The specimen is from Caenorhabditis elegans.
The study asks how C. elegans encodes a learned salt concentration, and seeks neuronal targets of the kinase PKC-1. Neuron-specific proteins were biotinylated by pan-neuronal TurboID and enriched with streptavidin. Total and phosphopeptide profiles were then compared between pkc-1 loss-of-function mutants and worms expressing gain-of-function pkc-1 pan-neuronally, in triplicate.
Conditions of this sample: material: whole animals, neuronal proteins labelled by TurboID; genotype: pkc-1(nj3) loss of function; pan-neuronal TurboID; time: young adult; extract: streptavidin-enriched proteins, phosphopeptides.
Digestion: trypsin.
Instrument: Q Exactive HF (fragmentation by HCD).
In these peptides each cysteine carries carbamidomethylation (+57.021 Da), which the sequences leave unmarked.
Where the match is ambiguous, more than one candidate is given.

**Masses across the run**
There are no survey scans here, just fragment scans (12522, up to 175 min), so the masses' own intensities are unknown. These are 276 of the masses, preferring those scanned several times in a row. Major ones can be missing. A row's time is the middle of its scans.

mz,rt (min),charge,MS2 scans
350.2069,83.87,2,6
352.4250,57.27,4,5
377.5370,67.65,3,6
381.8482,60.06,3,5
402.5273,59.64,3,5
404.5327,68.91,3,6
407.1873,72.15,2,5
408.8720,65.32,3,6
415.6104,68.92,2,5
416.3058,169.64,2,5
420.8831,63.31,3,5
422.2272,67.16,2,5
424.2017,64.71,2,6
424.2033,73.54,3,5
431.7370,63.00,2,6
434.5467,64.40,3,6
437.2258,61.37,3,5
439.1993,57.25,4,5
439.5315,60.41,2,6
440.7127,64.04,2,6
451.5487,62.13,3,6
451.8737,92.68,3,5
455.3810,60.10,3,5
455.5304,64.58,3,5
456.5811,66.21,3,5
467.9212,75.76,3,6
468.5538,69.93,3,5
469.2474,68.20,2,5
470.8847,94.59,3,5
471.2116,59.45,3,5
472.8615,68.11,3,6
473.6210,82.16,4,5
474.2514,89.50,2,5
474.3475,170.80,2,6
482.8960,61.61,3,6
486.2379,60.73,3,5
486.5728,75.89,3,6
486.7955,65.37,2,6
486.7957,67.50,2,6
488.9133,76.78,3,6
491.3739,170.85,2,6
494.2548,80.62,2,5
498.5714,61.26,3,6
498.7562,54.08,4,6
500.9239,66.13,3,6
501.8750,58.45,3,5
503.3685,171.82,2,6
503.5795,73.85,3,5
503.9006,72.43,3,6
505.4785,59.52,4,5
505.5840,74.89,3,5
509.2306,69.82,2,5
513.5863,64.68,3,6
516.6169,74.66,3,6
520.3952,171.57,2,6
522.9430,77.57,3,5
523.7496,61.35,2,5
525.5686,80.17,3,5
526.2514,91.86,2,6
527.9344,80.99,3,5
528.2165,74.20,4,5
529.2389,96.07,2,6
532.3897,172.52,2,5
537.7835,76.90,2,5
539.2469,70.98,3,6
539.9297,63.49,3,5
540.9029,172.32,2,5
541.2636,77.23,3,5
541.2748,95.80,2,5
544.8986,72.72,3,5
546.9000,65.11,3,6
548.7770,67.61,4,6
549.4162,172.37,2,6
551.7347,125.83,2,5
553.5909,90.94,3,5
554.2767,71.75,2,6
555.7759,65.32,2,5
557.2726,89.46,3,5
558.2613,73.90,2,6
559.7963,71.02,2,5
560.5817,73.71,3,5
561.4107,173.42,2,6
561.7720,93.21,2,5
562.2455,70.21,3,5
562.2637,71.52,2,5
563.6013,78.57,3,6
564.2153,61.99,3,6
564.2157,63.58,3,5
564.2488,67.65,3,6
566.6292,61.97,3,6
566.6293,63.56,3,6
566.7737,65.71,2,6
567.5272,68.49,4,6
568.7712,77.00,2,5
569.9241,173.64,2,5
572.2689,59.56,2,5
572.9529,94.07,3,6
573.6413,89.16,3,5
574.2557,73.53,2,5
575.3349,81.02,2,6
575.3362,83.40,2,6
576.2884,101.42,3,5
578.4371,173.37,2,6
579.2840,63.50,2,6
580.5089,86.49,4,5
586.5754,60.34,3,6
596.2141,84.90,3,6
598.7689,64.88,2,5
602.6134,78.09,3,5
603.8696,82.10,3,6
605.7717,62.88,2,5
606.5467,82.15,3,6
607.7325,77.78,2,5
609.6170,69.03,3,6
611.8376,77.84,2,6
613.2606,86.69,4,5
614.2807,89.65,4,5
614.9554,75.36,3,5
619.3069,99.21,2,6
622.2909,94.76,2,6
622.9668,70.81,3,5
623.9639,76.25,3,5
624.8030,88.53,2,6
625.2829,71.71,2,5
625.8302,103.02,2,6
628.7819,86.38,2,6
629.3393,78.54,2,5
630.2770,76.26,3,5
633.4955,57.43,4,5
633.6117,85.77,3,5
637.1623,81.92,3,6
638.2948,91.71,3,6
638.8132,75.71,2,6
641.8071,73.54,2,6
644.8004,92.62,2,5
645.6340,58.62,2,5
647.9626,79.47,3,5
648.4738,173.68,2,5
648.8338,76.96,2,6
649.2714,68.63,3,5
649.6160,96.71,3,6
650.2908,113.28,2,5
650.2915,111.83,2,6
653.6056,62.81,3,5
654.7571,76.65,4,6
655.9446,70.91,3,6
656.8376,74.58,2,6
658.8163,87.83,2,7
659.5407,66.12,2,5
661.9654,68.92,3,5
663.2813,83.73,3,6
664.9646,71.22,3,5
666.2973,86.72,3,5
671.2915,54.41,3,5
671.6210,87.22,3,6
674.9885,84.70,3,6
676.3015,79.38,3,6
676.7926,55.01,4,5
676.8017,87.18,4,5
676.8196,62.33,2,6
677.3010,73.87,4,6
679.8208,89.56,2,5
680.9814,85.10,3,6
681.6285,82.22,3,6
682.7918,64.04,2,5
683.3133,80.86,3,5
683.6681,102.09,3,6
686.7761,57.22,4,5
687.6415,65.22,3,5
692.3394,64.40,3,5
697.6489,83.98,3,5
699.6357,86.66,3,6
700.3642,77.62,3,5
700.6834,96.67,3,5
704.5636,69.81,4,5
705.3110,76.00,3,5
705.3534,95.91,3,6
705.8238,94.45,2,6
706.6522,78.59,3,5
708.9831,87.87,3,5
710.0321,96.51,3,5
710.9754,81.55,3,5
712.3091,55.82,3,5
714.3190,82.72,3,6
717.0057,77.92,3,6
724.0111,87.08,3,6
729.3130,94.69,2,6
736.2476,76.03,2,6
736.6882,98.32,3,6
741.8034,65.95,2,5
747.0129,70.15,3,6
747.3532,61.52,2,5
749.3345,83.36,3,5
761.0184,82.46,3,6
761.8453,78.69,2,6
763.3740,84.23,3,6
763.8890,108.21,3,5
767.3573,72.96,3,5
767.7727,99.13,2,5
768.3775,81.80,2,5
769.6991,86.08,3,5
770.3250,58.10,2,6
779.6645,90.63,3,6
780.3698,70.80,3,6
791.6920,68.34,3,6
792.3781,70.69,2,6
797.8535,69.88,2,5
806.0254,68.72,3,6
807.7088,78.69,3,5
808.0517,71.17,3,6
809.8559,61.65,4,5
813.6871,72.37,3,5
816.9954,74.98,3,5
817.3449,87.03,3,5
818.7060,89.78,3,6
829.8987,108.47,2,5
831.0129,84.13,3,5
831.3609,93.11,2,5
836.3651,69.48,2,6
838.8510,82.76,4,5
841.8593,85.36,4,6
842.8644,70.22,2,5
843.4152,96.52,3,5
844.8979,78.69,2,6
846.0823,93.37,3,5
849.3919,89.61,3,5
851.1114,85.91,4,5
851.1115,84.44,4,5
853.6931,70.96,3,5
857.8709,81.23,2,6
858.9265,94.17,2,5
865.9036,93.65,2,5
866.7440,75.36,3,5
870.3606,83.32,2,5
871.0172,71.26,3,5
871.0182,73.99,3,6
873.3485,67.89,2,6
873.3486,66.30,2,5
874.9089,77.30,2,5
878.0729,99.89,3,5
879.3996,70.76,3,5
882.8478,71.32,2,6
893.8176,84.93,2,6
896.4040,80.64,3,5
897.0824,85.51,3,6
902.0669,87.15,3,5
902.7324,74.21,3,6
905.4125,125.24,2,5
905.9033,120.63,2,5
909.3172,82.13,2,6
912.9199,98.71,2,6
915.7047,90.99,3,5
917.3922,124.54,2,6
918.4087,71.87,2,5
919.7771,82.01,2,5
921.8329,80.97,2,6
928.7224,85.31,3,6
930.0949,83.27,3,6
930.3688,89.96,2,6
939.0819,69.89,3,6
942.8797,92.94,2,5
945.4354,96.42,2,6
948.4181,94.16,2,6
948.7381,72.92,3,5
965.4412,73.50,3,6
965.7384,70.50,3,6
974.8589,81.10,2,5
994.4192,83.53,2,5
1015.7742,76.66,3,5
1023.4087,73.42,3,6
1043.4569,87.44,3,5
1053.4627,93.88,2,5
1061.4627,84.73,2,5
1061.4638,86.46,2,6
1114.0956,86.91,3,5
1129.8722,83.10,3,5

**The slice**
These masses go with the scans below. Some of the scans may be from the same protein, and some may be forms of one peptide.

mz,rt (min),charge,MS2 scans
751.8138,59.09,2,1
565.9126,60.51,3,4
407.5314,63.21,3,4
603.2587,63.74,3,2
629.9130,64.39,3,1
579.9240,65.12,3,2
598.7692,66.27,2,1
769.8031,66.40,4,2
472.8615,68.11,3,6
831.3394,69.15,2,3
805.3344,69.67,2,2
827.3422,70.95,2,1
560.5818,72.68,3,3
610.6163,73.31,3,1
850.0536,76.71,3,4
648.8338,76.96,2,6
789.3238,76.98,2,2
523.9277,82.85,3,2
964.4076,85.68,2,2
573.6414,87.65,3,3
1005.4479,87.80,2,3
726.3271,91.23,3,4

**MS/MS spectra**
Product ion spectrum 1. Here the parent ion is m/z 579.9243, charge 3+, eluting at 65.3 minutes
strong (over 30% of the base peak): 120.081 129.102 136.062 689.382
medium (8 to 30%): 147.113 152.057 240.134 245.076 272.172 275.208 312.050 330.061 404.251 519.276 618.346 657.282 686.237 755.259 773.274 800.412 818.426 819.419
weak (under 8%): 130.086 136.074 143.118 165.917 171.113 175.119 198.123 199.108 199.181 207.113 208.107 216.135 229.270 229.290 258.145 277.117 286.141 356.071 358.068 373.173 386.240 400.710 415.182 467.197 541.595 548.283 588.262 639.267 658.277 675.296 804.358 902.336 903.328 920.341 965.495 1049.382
Hits:
1. KSS[+79.9663]TSDSFEAVDEKK [40%]
2. KSSTS[+79.9663]DSFEAVDEKK [30%]
3. KSST[+79.9663]SDSFEAVDEKK [30%]
Positional isomers that this scan does not fully resolve.
From: Uncharacterized protein (CELE_R07E5.7, Q21821)
Ions assigned (best match): immonium F 120.081, y1-H2O 129.102, y6 689.382, y7 818.426, y4 519.276, y5 618.346, b7-H2O 755.259, b7 773.274, y2 275.208, y3 404.251, y7-H2O 800.412, internal EK-H2O 240.134, b6 686.237, y1 147.113, internal DE 245.076, y7-H2O^2 400.710, y3-H2O 386.240, b7-H3PO4 675.296, b8 920.341, b2 216.135, b6-H3PO4 588.262, b9 1049.382, internal AV-CO 143.118, b2-H2O 198.123, internal FE 277.117, b8-H2O 902.336, internal EAVD 415.182, y8 965.495, internal AV 171.113, y1-NH3 130.086, internal DEK 373.173, internal AVD 286.141, internal EK 258.145, b2-NH3 199.108

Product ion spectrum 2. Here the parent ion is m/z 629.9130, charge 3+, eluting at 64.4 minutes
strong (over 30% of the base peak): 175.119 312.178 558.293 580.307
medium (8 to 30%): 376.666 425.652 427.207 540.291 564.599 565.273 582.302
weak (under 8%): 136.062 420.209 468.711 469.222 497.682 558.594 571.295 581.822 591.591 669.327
Hits:
1. QRDS[+79.9663]IEDS[+79.9663]QEIDHR [99%]
From: Protein clarinet (cla-1, W6RTA4)
Ions assigned: y2 312.178, y1 175.119, y4 540.291, y3 427.207, b5-H3PO4 582.302, b4-H3PO4 469.222, y5 669.327

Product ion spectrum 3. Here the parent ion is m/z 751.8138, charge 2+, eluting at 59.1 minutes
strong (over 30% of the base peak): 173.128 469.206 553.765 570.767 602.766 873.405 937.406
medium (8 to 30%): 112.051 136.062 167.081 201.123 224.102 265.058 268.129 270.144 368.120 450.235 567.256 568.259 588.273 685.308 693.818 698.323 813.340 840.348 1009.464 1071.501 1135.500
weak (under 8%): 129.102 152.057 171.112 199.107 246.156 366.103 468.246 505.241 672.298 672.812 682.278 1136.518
Hits:
1. TVS[+79.9663]PTPSADSM[+15.9949]ASR [90%]
From: Protein clarinet (cla-1, W6RTA4)
Ions assigned: y12-H3PO4^2 602.766, y9 937.406, y9-CH4SO 873.405, a2 173.128, y9^2 469.206, b3-H3PO4 270.144, b3 368.120, y8 840.348, y11-CH4SO 1071.501, y11 1135.500, internal S[+79.9663]P 265.058, b2 201.123, y11^2 568.259, y5 567.256, y6 682.278, b5-H3PO4 468.246, internal S[+79.9663]PT 366.103, internal PT 199.107, internal PT-CO 171.112

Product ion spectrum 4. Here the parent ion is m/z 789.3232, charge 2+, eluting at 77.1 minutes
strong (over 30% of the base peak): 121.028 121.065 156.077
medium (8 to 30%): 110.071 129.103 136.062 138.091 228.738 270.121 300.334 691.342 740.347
Hits:
1. KIQFNS[+79.9663]TES[+79.9663]LNH [25%]
2. KIQFNS[+79.9663]T[+79.9663]ESLNH [15%]
3. KIQFNST[+79.9663]ES[+79.9663]LNH [15%]
Positional isomers that this scan does not fully resolve.
From: Innexin (inx-1, Q8IG52), if the peptide is right
Ions assigned (best match): y1 156.077, immonium H 110.071, parent-H3PO4^2 740.347, y2 270.121

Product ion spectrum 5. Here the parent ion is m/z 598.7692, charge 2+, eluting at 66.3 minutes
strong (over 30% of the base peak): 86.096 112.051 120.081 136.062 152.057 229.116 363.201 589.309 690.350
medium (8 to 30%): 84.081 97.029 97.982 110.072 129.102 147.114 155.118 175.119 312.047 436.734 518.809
Hits: no confident match

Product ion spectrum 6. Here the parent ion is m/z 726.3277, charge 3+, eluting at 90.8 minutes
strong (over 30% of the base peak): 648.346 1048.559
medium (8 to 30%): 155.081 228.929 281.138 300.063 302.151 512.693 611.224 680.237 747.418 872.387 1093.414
Hits:
1. RTS[+79.9663]DASEQSSPGFVPNYVR [25%]
2. RTSDASEQSS[+79.9663]PGFVPNYVR [15%]
3. RT[+79.9663]SDASEQSSPGFVPNYVR [15%]
Positional isomers that this scan does not fully resolve.
From: ANK_REP_REGION domain-containing protein (CELE_R31.2, Q22015), if the peptide is right
Ions assigned (best match): y5 648.346, y9 1048.559, internal PGF 302.151, b6-H2O 680.237, internal PG 155.081, y6 747.418, b9-H2O^2 512.693, b5 611.224

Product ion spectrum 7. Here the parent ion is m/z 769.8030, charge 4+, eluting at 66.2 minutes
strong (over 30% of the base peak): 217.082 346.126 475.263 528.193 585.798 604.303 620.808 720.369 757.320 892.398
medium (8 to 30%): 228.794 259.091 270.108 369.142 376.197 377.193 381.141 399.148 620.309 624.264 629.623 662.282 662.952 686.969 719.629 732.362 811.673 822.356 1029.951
Hits:
1. EAS[+79.9663]EEYIGDHSRPNSAS[+79.9663]GHCQEVSNR [15%]
2. EASEEYIGDHS[+79.9663]RPNSAS[+79.9663]GHCQEVSNR [15%]
3. EAS[+79.9663]EEYIGDHSRPNS[+79.9663]ASGHCQEVSNR [15%]
4. EAS[+79.9663]EEYIGDHS[+79.9663]RPNSASGHCQEVSNR [10%]
Positional isomers that this scan does not fully resolve.
From: Maestro heat-like repeat-containing protein family member 1 homolog (hpo-27, K8ERU3), if the peptide is right
Ions assigned (best match): b5-H3PO4 528.193, y5 604.303, y4 475.263, y7 892.398, b4-H3PO4 399.148, y6 732.362, y3 376.197, b3-H3PO4 270.108

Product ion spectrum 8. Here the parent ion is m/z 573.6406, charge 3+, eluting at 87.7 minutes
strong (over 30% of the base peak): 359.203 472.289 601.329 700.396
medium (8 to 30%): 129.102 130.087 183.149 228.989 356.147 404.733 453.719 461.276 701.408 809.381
Hits:
1. KKT[+79.9663]IEEPIVEIPSR [99%]
From: Protein clarinet (cla-1, W6RTA4)
Ions assigned: y5 601.329, y6 700.396, y4 472.289, y3 359.203, b7-H3PO4^2 404.733, b2^2 129.102, b7^2 453.719, b6 809.381, internal EEP 356.147, b8-H3PO4^2 461.276

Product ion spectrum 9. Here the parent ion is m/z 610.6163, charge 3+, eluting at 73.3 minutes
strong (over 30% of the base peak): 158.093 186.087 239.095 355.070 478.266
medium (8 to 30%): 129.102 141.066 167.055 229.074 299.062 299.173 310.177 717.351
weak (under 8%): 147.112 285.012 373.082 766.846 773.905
Hits:
1. NAIGGAESES[+79.9663]EKVPAYK [45%]
2. NAIGGAES[+79.9663]ESEKVPAYK [45%]
Positional isomers that this scan does not fully resolve.
From: Amino acid transporter protein 6 (aat-6, Q22397)
Ions assigned (best match): y4 478.266, a2 158.093, b2 186.087, b3 299.173, y1-H2O 129.102, y14-H3PO4^2 717.351, y2 310.177, y1 147.112

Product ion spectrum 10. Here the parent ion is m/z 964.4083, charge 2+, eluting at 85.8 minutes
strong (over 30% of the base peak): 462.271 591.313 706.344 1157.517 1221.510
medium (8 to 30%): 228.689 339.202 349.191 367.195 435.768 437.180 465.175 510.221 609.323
Hits:
1. SS[+79.9663]PLLEPCEEPVM[+15.9949]ESK [60%]
2. S[+79.9663]SPLLEPCEEPVM[+15.9949]ESK [25%]
Positional isomers that this scan does not fully resolve.
From: Protein clarinet (cla-1, W6RTA4)
Ions assigned (best match): y10 1221.510, y10-CH4SO 1157.517, y6 706.344, b4 465.175, b4-H3PO4 367.195, b6-H3PO4 609.323, y4 510.221, a4 437.180

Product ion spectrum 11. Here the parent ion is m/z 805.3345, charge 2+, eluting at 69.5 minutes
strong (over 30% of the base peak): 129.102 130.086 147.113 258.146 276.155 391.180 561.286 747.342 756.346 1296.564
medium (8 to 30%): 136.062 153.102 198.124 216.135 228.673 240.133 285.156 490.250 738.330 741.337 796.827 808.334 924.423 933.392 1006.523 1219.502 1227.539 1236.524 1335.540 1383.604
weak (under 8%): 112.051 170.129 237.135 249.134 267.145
Hits:
1. KSS[+79.9663]TSDSFEAVDEK [85%]
2. KSSTS[+79.9663]DSFEAVDEK [5%]
Positional isomers that this scan does not fully resolve.
From: Uncharacterized protein (CELE_R07E5.7, Q21821)
Ions assigned (best match): y1-H2O 129.102, parent-H3PO4^2 756.346, y2 276.155, y1 147.113, y2-H2O 258.146, y3 391.180, y5 561.286, y1-NH3 130.086, y12-H3PO4 1296.564, y11 1227.539, b2-H2O 198.124, y4 490.250, y8 924.423, y13-H3PO4 1383.604, b2 216.135, parent-NH3^2 796.827, b3-H3PO4 285.156, b12-H3PO4 1236.524, b11 1219.502

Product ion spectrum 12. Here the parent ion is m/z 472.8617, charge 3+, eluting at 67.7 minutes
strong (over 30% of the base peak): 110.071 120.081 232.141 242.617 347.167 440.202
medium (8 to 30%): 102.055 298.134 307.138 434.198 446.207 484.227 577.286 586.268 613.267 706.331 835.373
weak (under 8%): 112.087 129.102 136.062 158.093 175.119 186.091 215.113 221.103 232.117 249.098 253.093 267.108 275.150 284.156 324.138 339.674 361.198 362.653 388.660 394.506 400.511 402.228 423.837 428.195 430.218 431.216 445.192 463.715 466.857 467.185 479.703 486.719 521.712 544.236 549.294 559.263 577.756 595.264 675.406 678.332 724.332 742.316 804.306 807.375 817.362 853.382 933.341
Hits:
1. FGRS[+79.9663]FEEHDGR [99%]
From: Protein clarinet (cla-1, W6RTA4)
Ions assigned: parent-H3PO4^3 440.202, immonium F 120.081, y4^2 242.617, y2 232.141, y3 347.167, immonium H 110.071, y4 484.227, y5-H2O^2 298.134, immonium E 102.055, b6-H3PO4 706.331, b7-H3PO4 835.373, y5^2 307.138, b5-H3PO4 577.286, y5 613.267, y10-H3PO4^2 586.268, b4-H3PO4 430.218, y5-H2O 595.264, b8-H3PO4^2 486.719, internal EH-H2O 249.098, immonium R-NH3 112.087, b3 361.198, b7 933.341, b6 804.306, y1 175.119, y6-H2O^2 362.653, y8-H3PO4^2 479.703, parent-H2O^3 466.857, internal HD 253.093, y2-NH3 215.113, y10^3 423.837, y1-NH3 158.093, y7^2 445.192, y6 742.316, internal EH 267.108, b9-H3PO4^2 544.236

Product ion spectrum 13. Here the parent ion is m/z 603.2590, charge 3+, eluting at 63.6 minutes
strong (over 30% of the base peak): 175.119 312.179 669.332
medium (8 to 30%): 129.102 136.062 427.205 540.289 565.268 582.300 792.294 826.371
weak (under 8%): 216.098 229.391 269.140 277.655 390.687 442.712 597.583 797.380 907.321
Compared with scan 2, this peptide measures about 79.96 Da lighter. Shared peaks include that scan's y1, y2, y3, y4 and y5.
Hits:
1. QRDS[+79.9663]IEDSQEIDHR [95%]
From: Protein clarinet (cla-1, W6RTA4)
Ions assigned: y2 312.179, y5 669.332, y1 175.119, y4 540.289, y3 427.205, b5-H3PO4 582.300, b7-H3PO4 826.371, b6-NH3 792.294, parent-NH3^3 597.583, y6-NH3^2 390.687, y7^2 442.712, internal SQ 216.098, b7-NH3 907.321

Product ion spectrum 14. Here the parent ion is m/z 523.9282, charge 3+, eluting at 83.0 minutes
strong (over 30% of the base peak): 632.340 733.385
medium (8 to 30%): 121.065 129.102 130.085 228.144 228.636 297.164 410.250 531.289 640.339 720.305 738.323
Hits:
1. RAS[+79.9663]ITEVTTENLR [98%]
From: Protein clarinet (cla-1, W6RTA4)
Ions assigned: y6 733.385, y5 632.340, b4-H3PO4 410.250, y4 531.289, b6-H2O 720.305, b6 738.323, b6-H3PO4 640.339, b2 228.144, b3-H3PO4 297.164

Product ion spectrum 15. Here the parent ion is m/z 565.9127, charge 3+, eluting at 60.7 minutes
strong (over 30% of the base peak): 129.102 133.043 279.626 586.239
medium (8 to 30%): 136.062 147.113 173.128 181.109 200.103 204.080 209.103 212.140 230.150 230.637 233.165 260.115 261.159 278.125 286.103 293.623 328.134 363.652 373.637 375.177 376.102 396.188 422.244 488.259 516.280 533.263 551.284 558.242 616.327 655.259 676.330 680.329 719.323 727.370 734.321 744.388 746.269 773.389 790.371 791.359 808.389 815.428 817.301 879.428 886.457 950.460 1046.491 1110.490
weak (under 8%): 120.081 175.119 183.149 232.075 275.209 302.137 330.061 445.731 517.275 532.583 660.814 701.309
Hits:
1. HAS[+79.9663]PICAAQEEM[+15.9949]KK [99%]
From: Histone deacetylase (hda-3, G5ECH0)
Ions assigned: y1-H2O 129.102, b5 586.239, immonium C(cam) 133.043, y5 680.329, b7 817.301, b2 209.103, a5 558.242, y6 808.389, y7 879.428, b3-H3PO4 278.125, y6-NH3 791.359, b6 746.269, y7-CH4SO 815.428, b5^2 293.623, y8-CH4SO 886.457, y8 950.460, b3 376.102, b6^2 373.637, y6-NH3^2 396.188, b5-H3PO4 488.259, b7-H3PO4 719.323, y4 551.284, y5-CH4SO 616.327, y1 147.113, b8-H3PO4 790.371, y3 422.244, y9 1110.490, a2 181.109, y6-CH4SO 744.388, y9-CH4SO 1046.491, b4-H3PO4 375.177, y2 275.209, y11^2 660.814

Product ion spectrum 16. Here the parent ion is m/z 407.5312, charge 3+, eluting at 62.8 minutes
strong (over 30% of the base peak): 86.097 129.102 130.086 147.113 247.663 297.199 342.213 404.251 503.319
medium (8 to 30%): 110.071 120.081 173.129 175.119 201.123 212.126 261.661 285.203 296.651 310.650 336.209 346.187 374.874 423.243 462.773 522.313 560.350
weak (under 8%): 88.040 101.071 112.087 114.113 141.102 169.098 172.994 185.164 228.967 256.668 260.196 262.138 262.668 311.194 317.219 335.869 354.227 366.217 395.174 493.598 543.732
Hits:
1. RKS[+79.9663]S[+79.9663]VVSGLK [99%]
From: Protein clarinet (cla-1, W6RTA4)
Ions assigned: y1-H2O 129.102, immonium L/I 86.097, y1 147.113, y4 404.251, y1-NH3 130.086, y5 503.319, parent-H3PO4^3 374.874, b2 285.203, b5-H3PO4^2 310.650, y7-H3PO4^2 336.209, immonium R-NH3 112.087, y2 260.196, y3 317.219, b3-H3PO4 354.227

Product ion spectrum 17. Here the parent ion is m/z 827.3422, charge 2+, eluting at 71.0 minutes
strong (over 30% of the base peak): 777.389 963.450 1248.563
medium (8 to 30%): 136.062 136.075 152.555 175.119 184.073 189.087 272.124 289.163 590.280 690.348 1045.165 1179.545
Hits:
1. TSTSS[+79.9663]FGESSNSINR [75%]
2. TST[+79.9663]SSFGESSNSINR [15%]
3. TSTS[+79.9663]SFGESSNSINR [5%]
Positional isomers that this scan does not fully resolve.
From: Protein Scribble homolog let-413 (let-413, O61967)
Ions assigned (best match): y9 963.450, y7 777.389, b2 189.087, y11-H3PO4 1179.545, y1 175.119, y6 690.348, y11-H3PO4^2 590.280, y2 289.163, b3-H2O 272.124

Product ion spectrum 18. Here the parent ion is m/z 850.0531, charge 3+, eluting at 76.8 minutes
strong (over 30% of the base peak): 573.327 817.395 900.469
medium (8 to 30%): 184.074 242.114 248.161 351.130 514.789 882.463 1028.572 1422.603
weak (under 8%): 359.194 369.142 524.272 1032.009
Hits:
1. GTTEGGDHLS[+79.9663]NEELKPTEPVETK [30%]
2. GT[+79.9663]TEGGDHLSNEELKPTEPVETK [15%]
3. GTT[+79.9663]EGGDHLSNEELKPTEPVETK [15%]
Positional isomers that this scan does not fully resolve.
From: ADP-ribosylation factor GTPase-activating protein 1 (CELE_K02B12.7, P90904), if the peptide is right
Ions assigned (best match): y8 900.469, parent-H3PO4^3 817.395, y5 573.327, y2 248.161, b14-H3PO4 1422.603, b3-H2O 242.114, y9^2 514.789, y8-H2O 882.463, y9 1028.572, b8-H2O^2 369.142, internal PTEPV 524.272, y3-H2O 359.194

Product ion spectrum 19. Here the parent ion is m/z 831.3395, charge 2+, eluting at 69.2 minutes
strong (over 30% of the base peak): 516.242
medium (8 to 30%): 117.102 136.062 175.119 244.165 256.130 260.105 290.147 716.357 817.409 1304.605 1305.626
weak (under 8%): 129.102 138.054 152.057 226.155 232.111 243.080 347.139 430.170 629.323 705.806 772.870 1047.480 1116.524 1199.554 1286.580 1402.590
Hits:
1. VCSTS[+79.9663]TETSIPEDR [80%]
2. VCST[+79.9663]STETSIPEDR [10%]
Positional isomers that this scan does not fully resolve.
From: E3 ubiquitin-protein ligase rpm-1 (rpm-1, Q17551)
Ions assigned (best match): y4 516.242, b2 260.105, y7 817.409, y2 290.147, y1 175.119, y12-H3PO4 1304.605, y6 716.357, y10-H3PO4 1116.524, y9 1047.480, y5 629.323, y12 1402.590, b4-H2O 430.170, b3 347.139, a2 232.111

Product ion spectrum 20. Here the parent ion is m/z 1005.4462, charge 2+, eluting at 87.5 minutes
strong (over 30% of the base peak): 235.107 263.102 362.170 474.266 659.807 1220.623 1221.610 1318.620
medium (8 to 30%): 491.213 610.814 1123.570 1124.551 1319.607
Hits:
1. DFVESNPPPSELGS[+79.9663]PTTR [80%]
2. DFVESNPPPS[+79.9663]ELGSPTTR [10%]
Positional isomers that this scan does not fully resolve.
From: CUP-5L (cup-5, Q8T666)
Ions assigned (best match): y12-H3PO4 1220.623, b2 263.102, b3 362.170, y4 474.266, y12^2 659.807, a2 235.107, b4 491.213, y12-H3PO4^2 610.814, y11-H3PO4 1123.570

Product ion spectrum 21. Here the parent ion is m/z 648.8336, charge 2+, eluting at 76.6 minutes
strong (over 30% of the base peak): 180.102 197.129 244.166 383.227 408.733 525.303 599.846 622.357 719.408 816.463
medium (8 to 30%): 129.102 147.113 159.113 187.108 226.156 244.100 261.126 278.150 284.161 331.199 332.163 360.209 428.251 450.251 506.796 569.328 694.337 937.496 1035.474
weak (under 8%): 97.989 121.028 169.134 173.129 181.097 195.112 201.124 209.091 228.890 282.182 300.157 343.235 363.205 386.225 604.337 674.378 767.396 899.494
Hits:
1. VSLT[+79.9663]PPPPPPSK [95%]
From: Protein clarinet (cla-1, W6RTA4)
Ions assigned: y6 622.357, y8 816.463, parent-H3PO4^2 599.846, y7 719.408, b4-H3PO4 383.227, y8^2 408.733, y5 525.303, y4 428.251, y10-H3PO4^2 506.796, y1-H2O 129.102, y9-H3PO4^2 450.251, b2 187.108, y1 147.113, a2 159.113, y3 331.199, y7^2 360.209, internal SL-CO 173.129, b3-H2O 282.182, y9-H3PO4 899.494, internal PP 195.112, internal SL 201.124

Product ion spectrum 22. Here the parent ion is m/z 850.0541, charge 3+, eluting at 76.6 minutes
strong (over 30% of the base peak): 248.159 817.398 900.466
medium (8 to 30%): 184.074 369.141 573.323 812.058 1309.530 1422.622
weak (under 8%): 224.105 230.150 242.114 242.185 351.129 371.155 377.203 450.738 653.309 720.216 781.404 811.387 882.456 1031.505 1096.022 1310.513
Hits:
1. GTTEGGDHLS[+79.9663]NEELKPTEPVETK [85%]
From: ADP-ribosylation factor GTPase-activating protein 1 (CELE_K02B12.7, P90904)
Ions assigned: y8 900.466, parent-H3PO4^3 817.398, y2 248.159, y5 573.323, b8-H2O^2 369.141, b14-H3PO4 1422.622, b13-H3PO4 1309.530, y3 377.203, y2-H2O 230.150, internal PTEPVE 653.309, y8^2 450.738, y8-H2O 882.456, y20-H3PO4^2 1096.022, y19-H3PO4^2 1031.505, b3-H2O 242.114, b4-H2O 371.155, internal LK 242.185

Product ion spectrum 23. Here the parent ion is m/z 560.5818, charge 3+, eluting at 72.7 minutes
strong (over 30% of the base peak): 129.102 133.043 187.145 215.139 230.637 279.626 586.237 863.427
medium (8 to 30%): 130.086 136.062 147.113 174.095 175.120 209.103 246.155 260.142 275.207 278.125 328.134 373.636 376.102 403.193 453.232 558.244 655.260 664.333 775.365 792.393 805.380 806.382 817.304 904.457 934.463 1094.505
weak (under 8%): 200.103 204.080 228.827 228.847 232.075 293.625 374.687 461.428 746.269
Against scan 15, the neutral mass is about 15.99 Da lighter. Recurring here: scan 15's b3, b5, b5^2, b6, b6^2, b7, y1 and y2. Moved by the same mass: that scan's y5 to 664.333, y6 to 792.393, y7 to 863.427, y8 to 934.463, y9 to 1094.505.
Hits:
1. HAS[+79.9663]PICAAQEEMKK [99%]
From: Histone deacetylase (hda-3, G5ECH0)
Ions assigned: y1-H2O 129.102, immonium C(cam) 133.043, b5 586.237, y7 863.427, y6-NH3 775.365, y5 664.333, y8 934.463, y6 792.393, b2 209.103, y9 1094.505, y1-NH3 130.086, b3 376.102, b3-H3PO4 278.125, a5 558.244, b7 817.304, y1 147.113, b6^2 373.636, y2 275.207, b6 746.269, b5^2 293.625

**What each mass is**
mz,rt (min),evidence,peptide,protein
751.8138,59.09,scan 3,TVS[+79.9663]PTPSADSM[+15.9949]ASR,cla-1
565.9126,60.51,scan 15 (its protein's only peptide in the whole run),HAS[+79.9663]PICAAQEEM[+15.9949]KK,hda-3 (rests on one peptide)
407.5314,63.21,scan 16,RKS[+79.9663]S[+79.9663]VVSGLK,cla-1
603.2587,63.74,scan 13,QRDS[+79.9663]IEDSQEIDHR,cla-1
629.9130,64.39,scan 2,QRDS[+79.9663]IEDS[+79.9663]QEIDHR,cla-1
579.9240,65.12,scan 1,KSS[+79.9663]TSDSFEAVDEKK (site uncertain),Uncharacterized protein (Q21821)
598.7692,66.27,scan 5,not assigned,-
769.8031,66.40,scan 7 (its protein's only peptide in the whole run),EAS[+79.9663]EEYIGDHSRPNSAS[+79.9663]GHCQEVSNR (only a guess),"hpo-27, if the peptide is right (rests on one peptide)"
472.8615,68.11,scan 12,FGRS[+79.9663]FEEHDGR,cla-1
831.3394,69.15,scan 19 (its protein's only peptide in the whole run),VCSTS[+79.9663]TETSIPEDR (site uncertain),rpm-1 (rests on one peptide)
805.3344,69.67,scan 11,KSS[+79.9663]TSDSFEAVDEK (site uncertain),Uncharacterized protein (Q21821)
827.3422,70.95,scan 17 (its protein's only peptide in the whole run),TSTSS[+79.9663]FGESSNSINR (site uncertain),let-413 (rests on one peptide)
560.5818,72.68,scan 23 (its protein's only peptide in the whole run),HAS[+79.9663]PICAAQEEMKK,hda-3 (rests on one peptide)
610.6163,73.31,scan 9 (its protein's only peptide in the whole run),NAIGGAESES[+79.9663]EKVPAYK (site uncertain),aat-6 (rests on one peptide)
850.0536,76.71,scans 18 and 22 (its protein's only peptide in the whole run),GTTEGGDHLS[+79.9663]NEELKPTEPVETK,ADP-ribosylation factor GTPase-activating protein 1 (P90904) (rests on one peptide)
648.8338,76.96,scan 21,VSLT[+79.9663]PPPPPPSK,cla-1
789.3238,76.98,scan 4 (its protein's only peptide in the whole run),KIQFNS[+79.9663]TES[+79.9663]LNH (only a guess),"inx-1, if the peptide is right (rests on one peptide)"
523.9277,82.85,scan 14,RAS[+79.9663]ITEVTTENLR,cla-1
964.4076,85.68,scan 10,SS[+79.9663]PLLEPCEEPVM[+15.9949]ESK (site uncertain),cla-1
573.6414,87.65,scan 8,KKT[+79.9663]IEEPIVEIPSR,cla-1
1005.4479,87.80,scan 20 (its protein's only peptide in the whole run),DFVESNPPPSELGS[+79.9663]PTTR (site uncertain),cup-5 (rests on one peptide)
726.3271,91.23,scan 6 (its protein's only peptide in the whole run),RTS[+79.9663]DASEQSSPGFVPNYVR (only a guess),"ANK_REP_REGION domain-containing protein (Q22015), if the peptide is right (rests on one peptide)"

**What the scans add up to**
- Scans 1 and 11: 2 peptides of Uncharacterized protein (CELE_R07E5.7, Q21821). These scans cover residues 20-34 of its 191 residues.
- Scans 2, 3, 8, 10, 12, 13, 14, 16 and 21: 8 peptides of Protein clarinet (cla-1, W6RTA4). These scans cover residues 86-99, 148-160, 654-669, 3953-3964, 4288-4298, 5514-5527, 5655-5664 and 6271-6284 of its 8922 residues.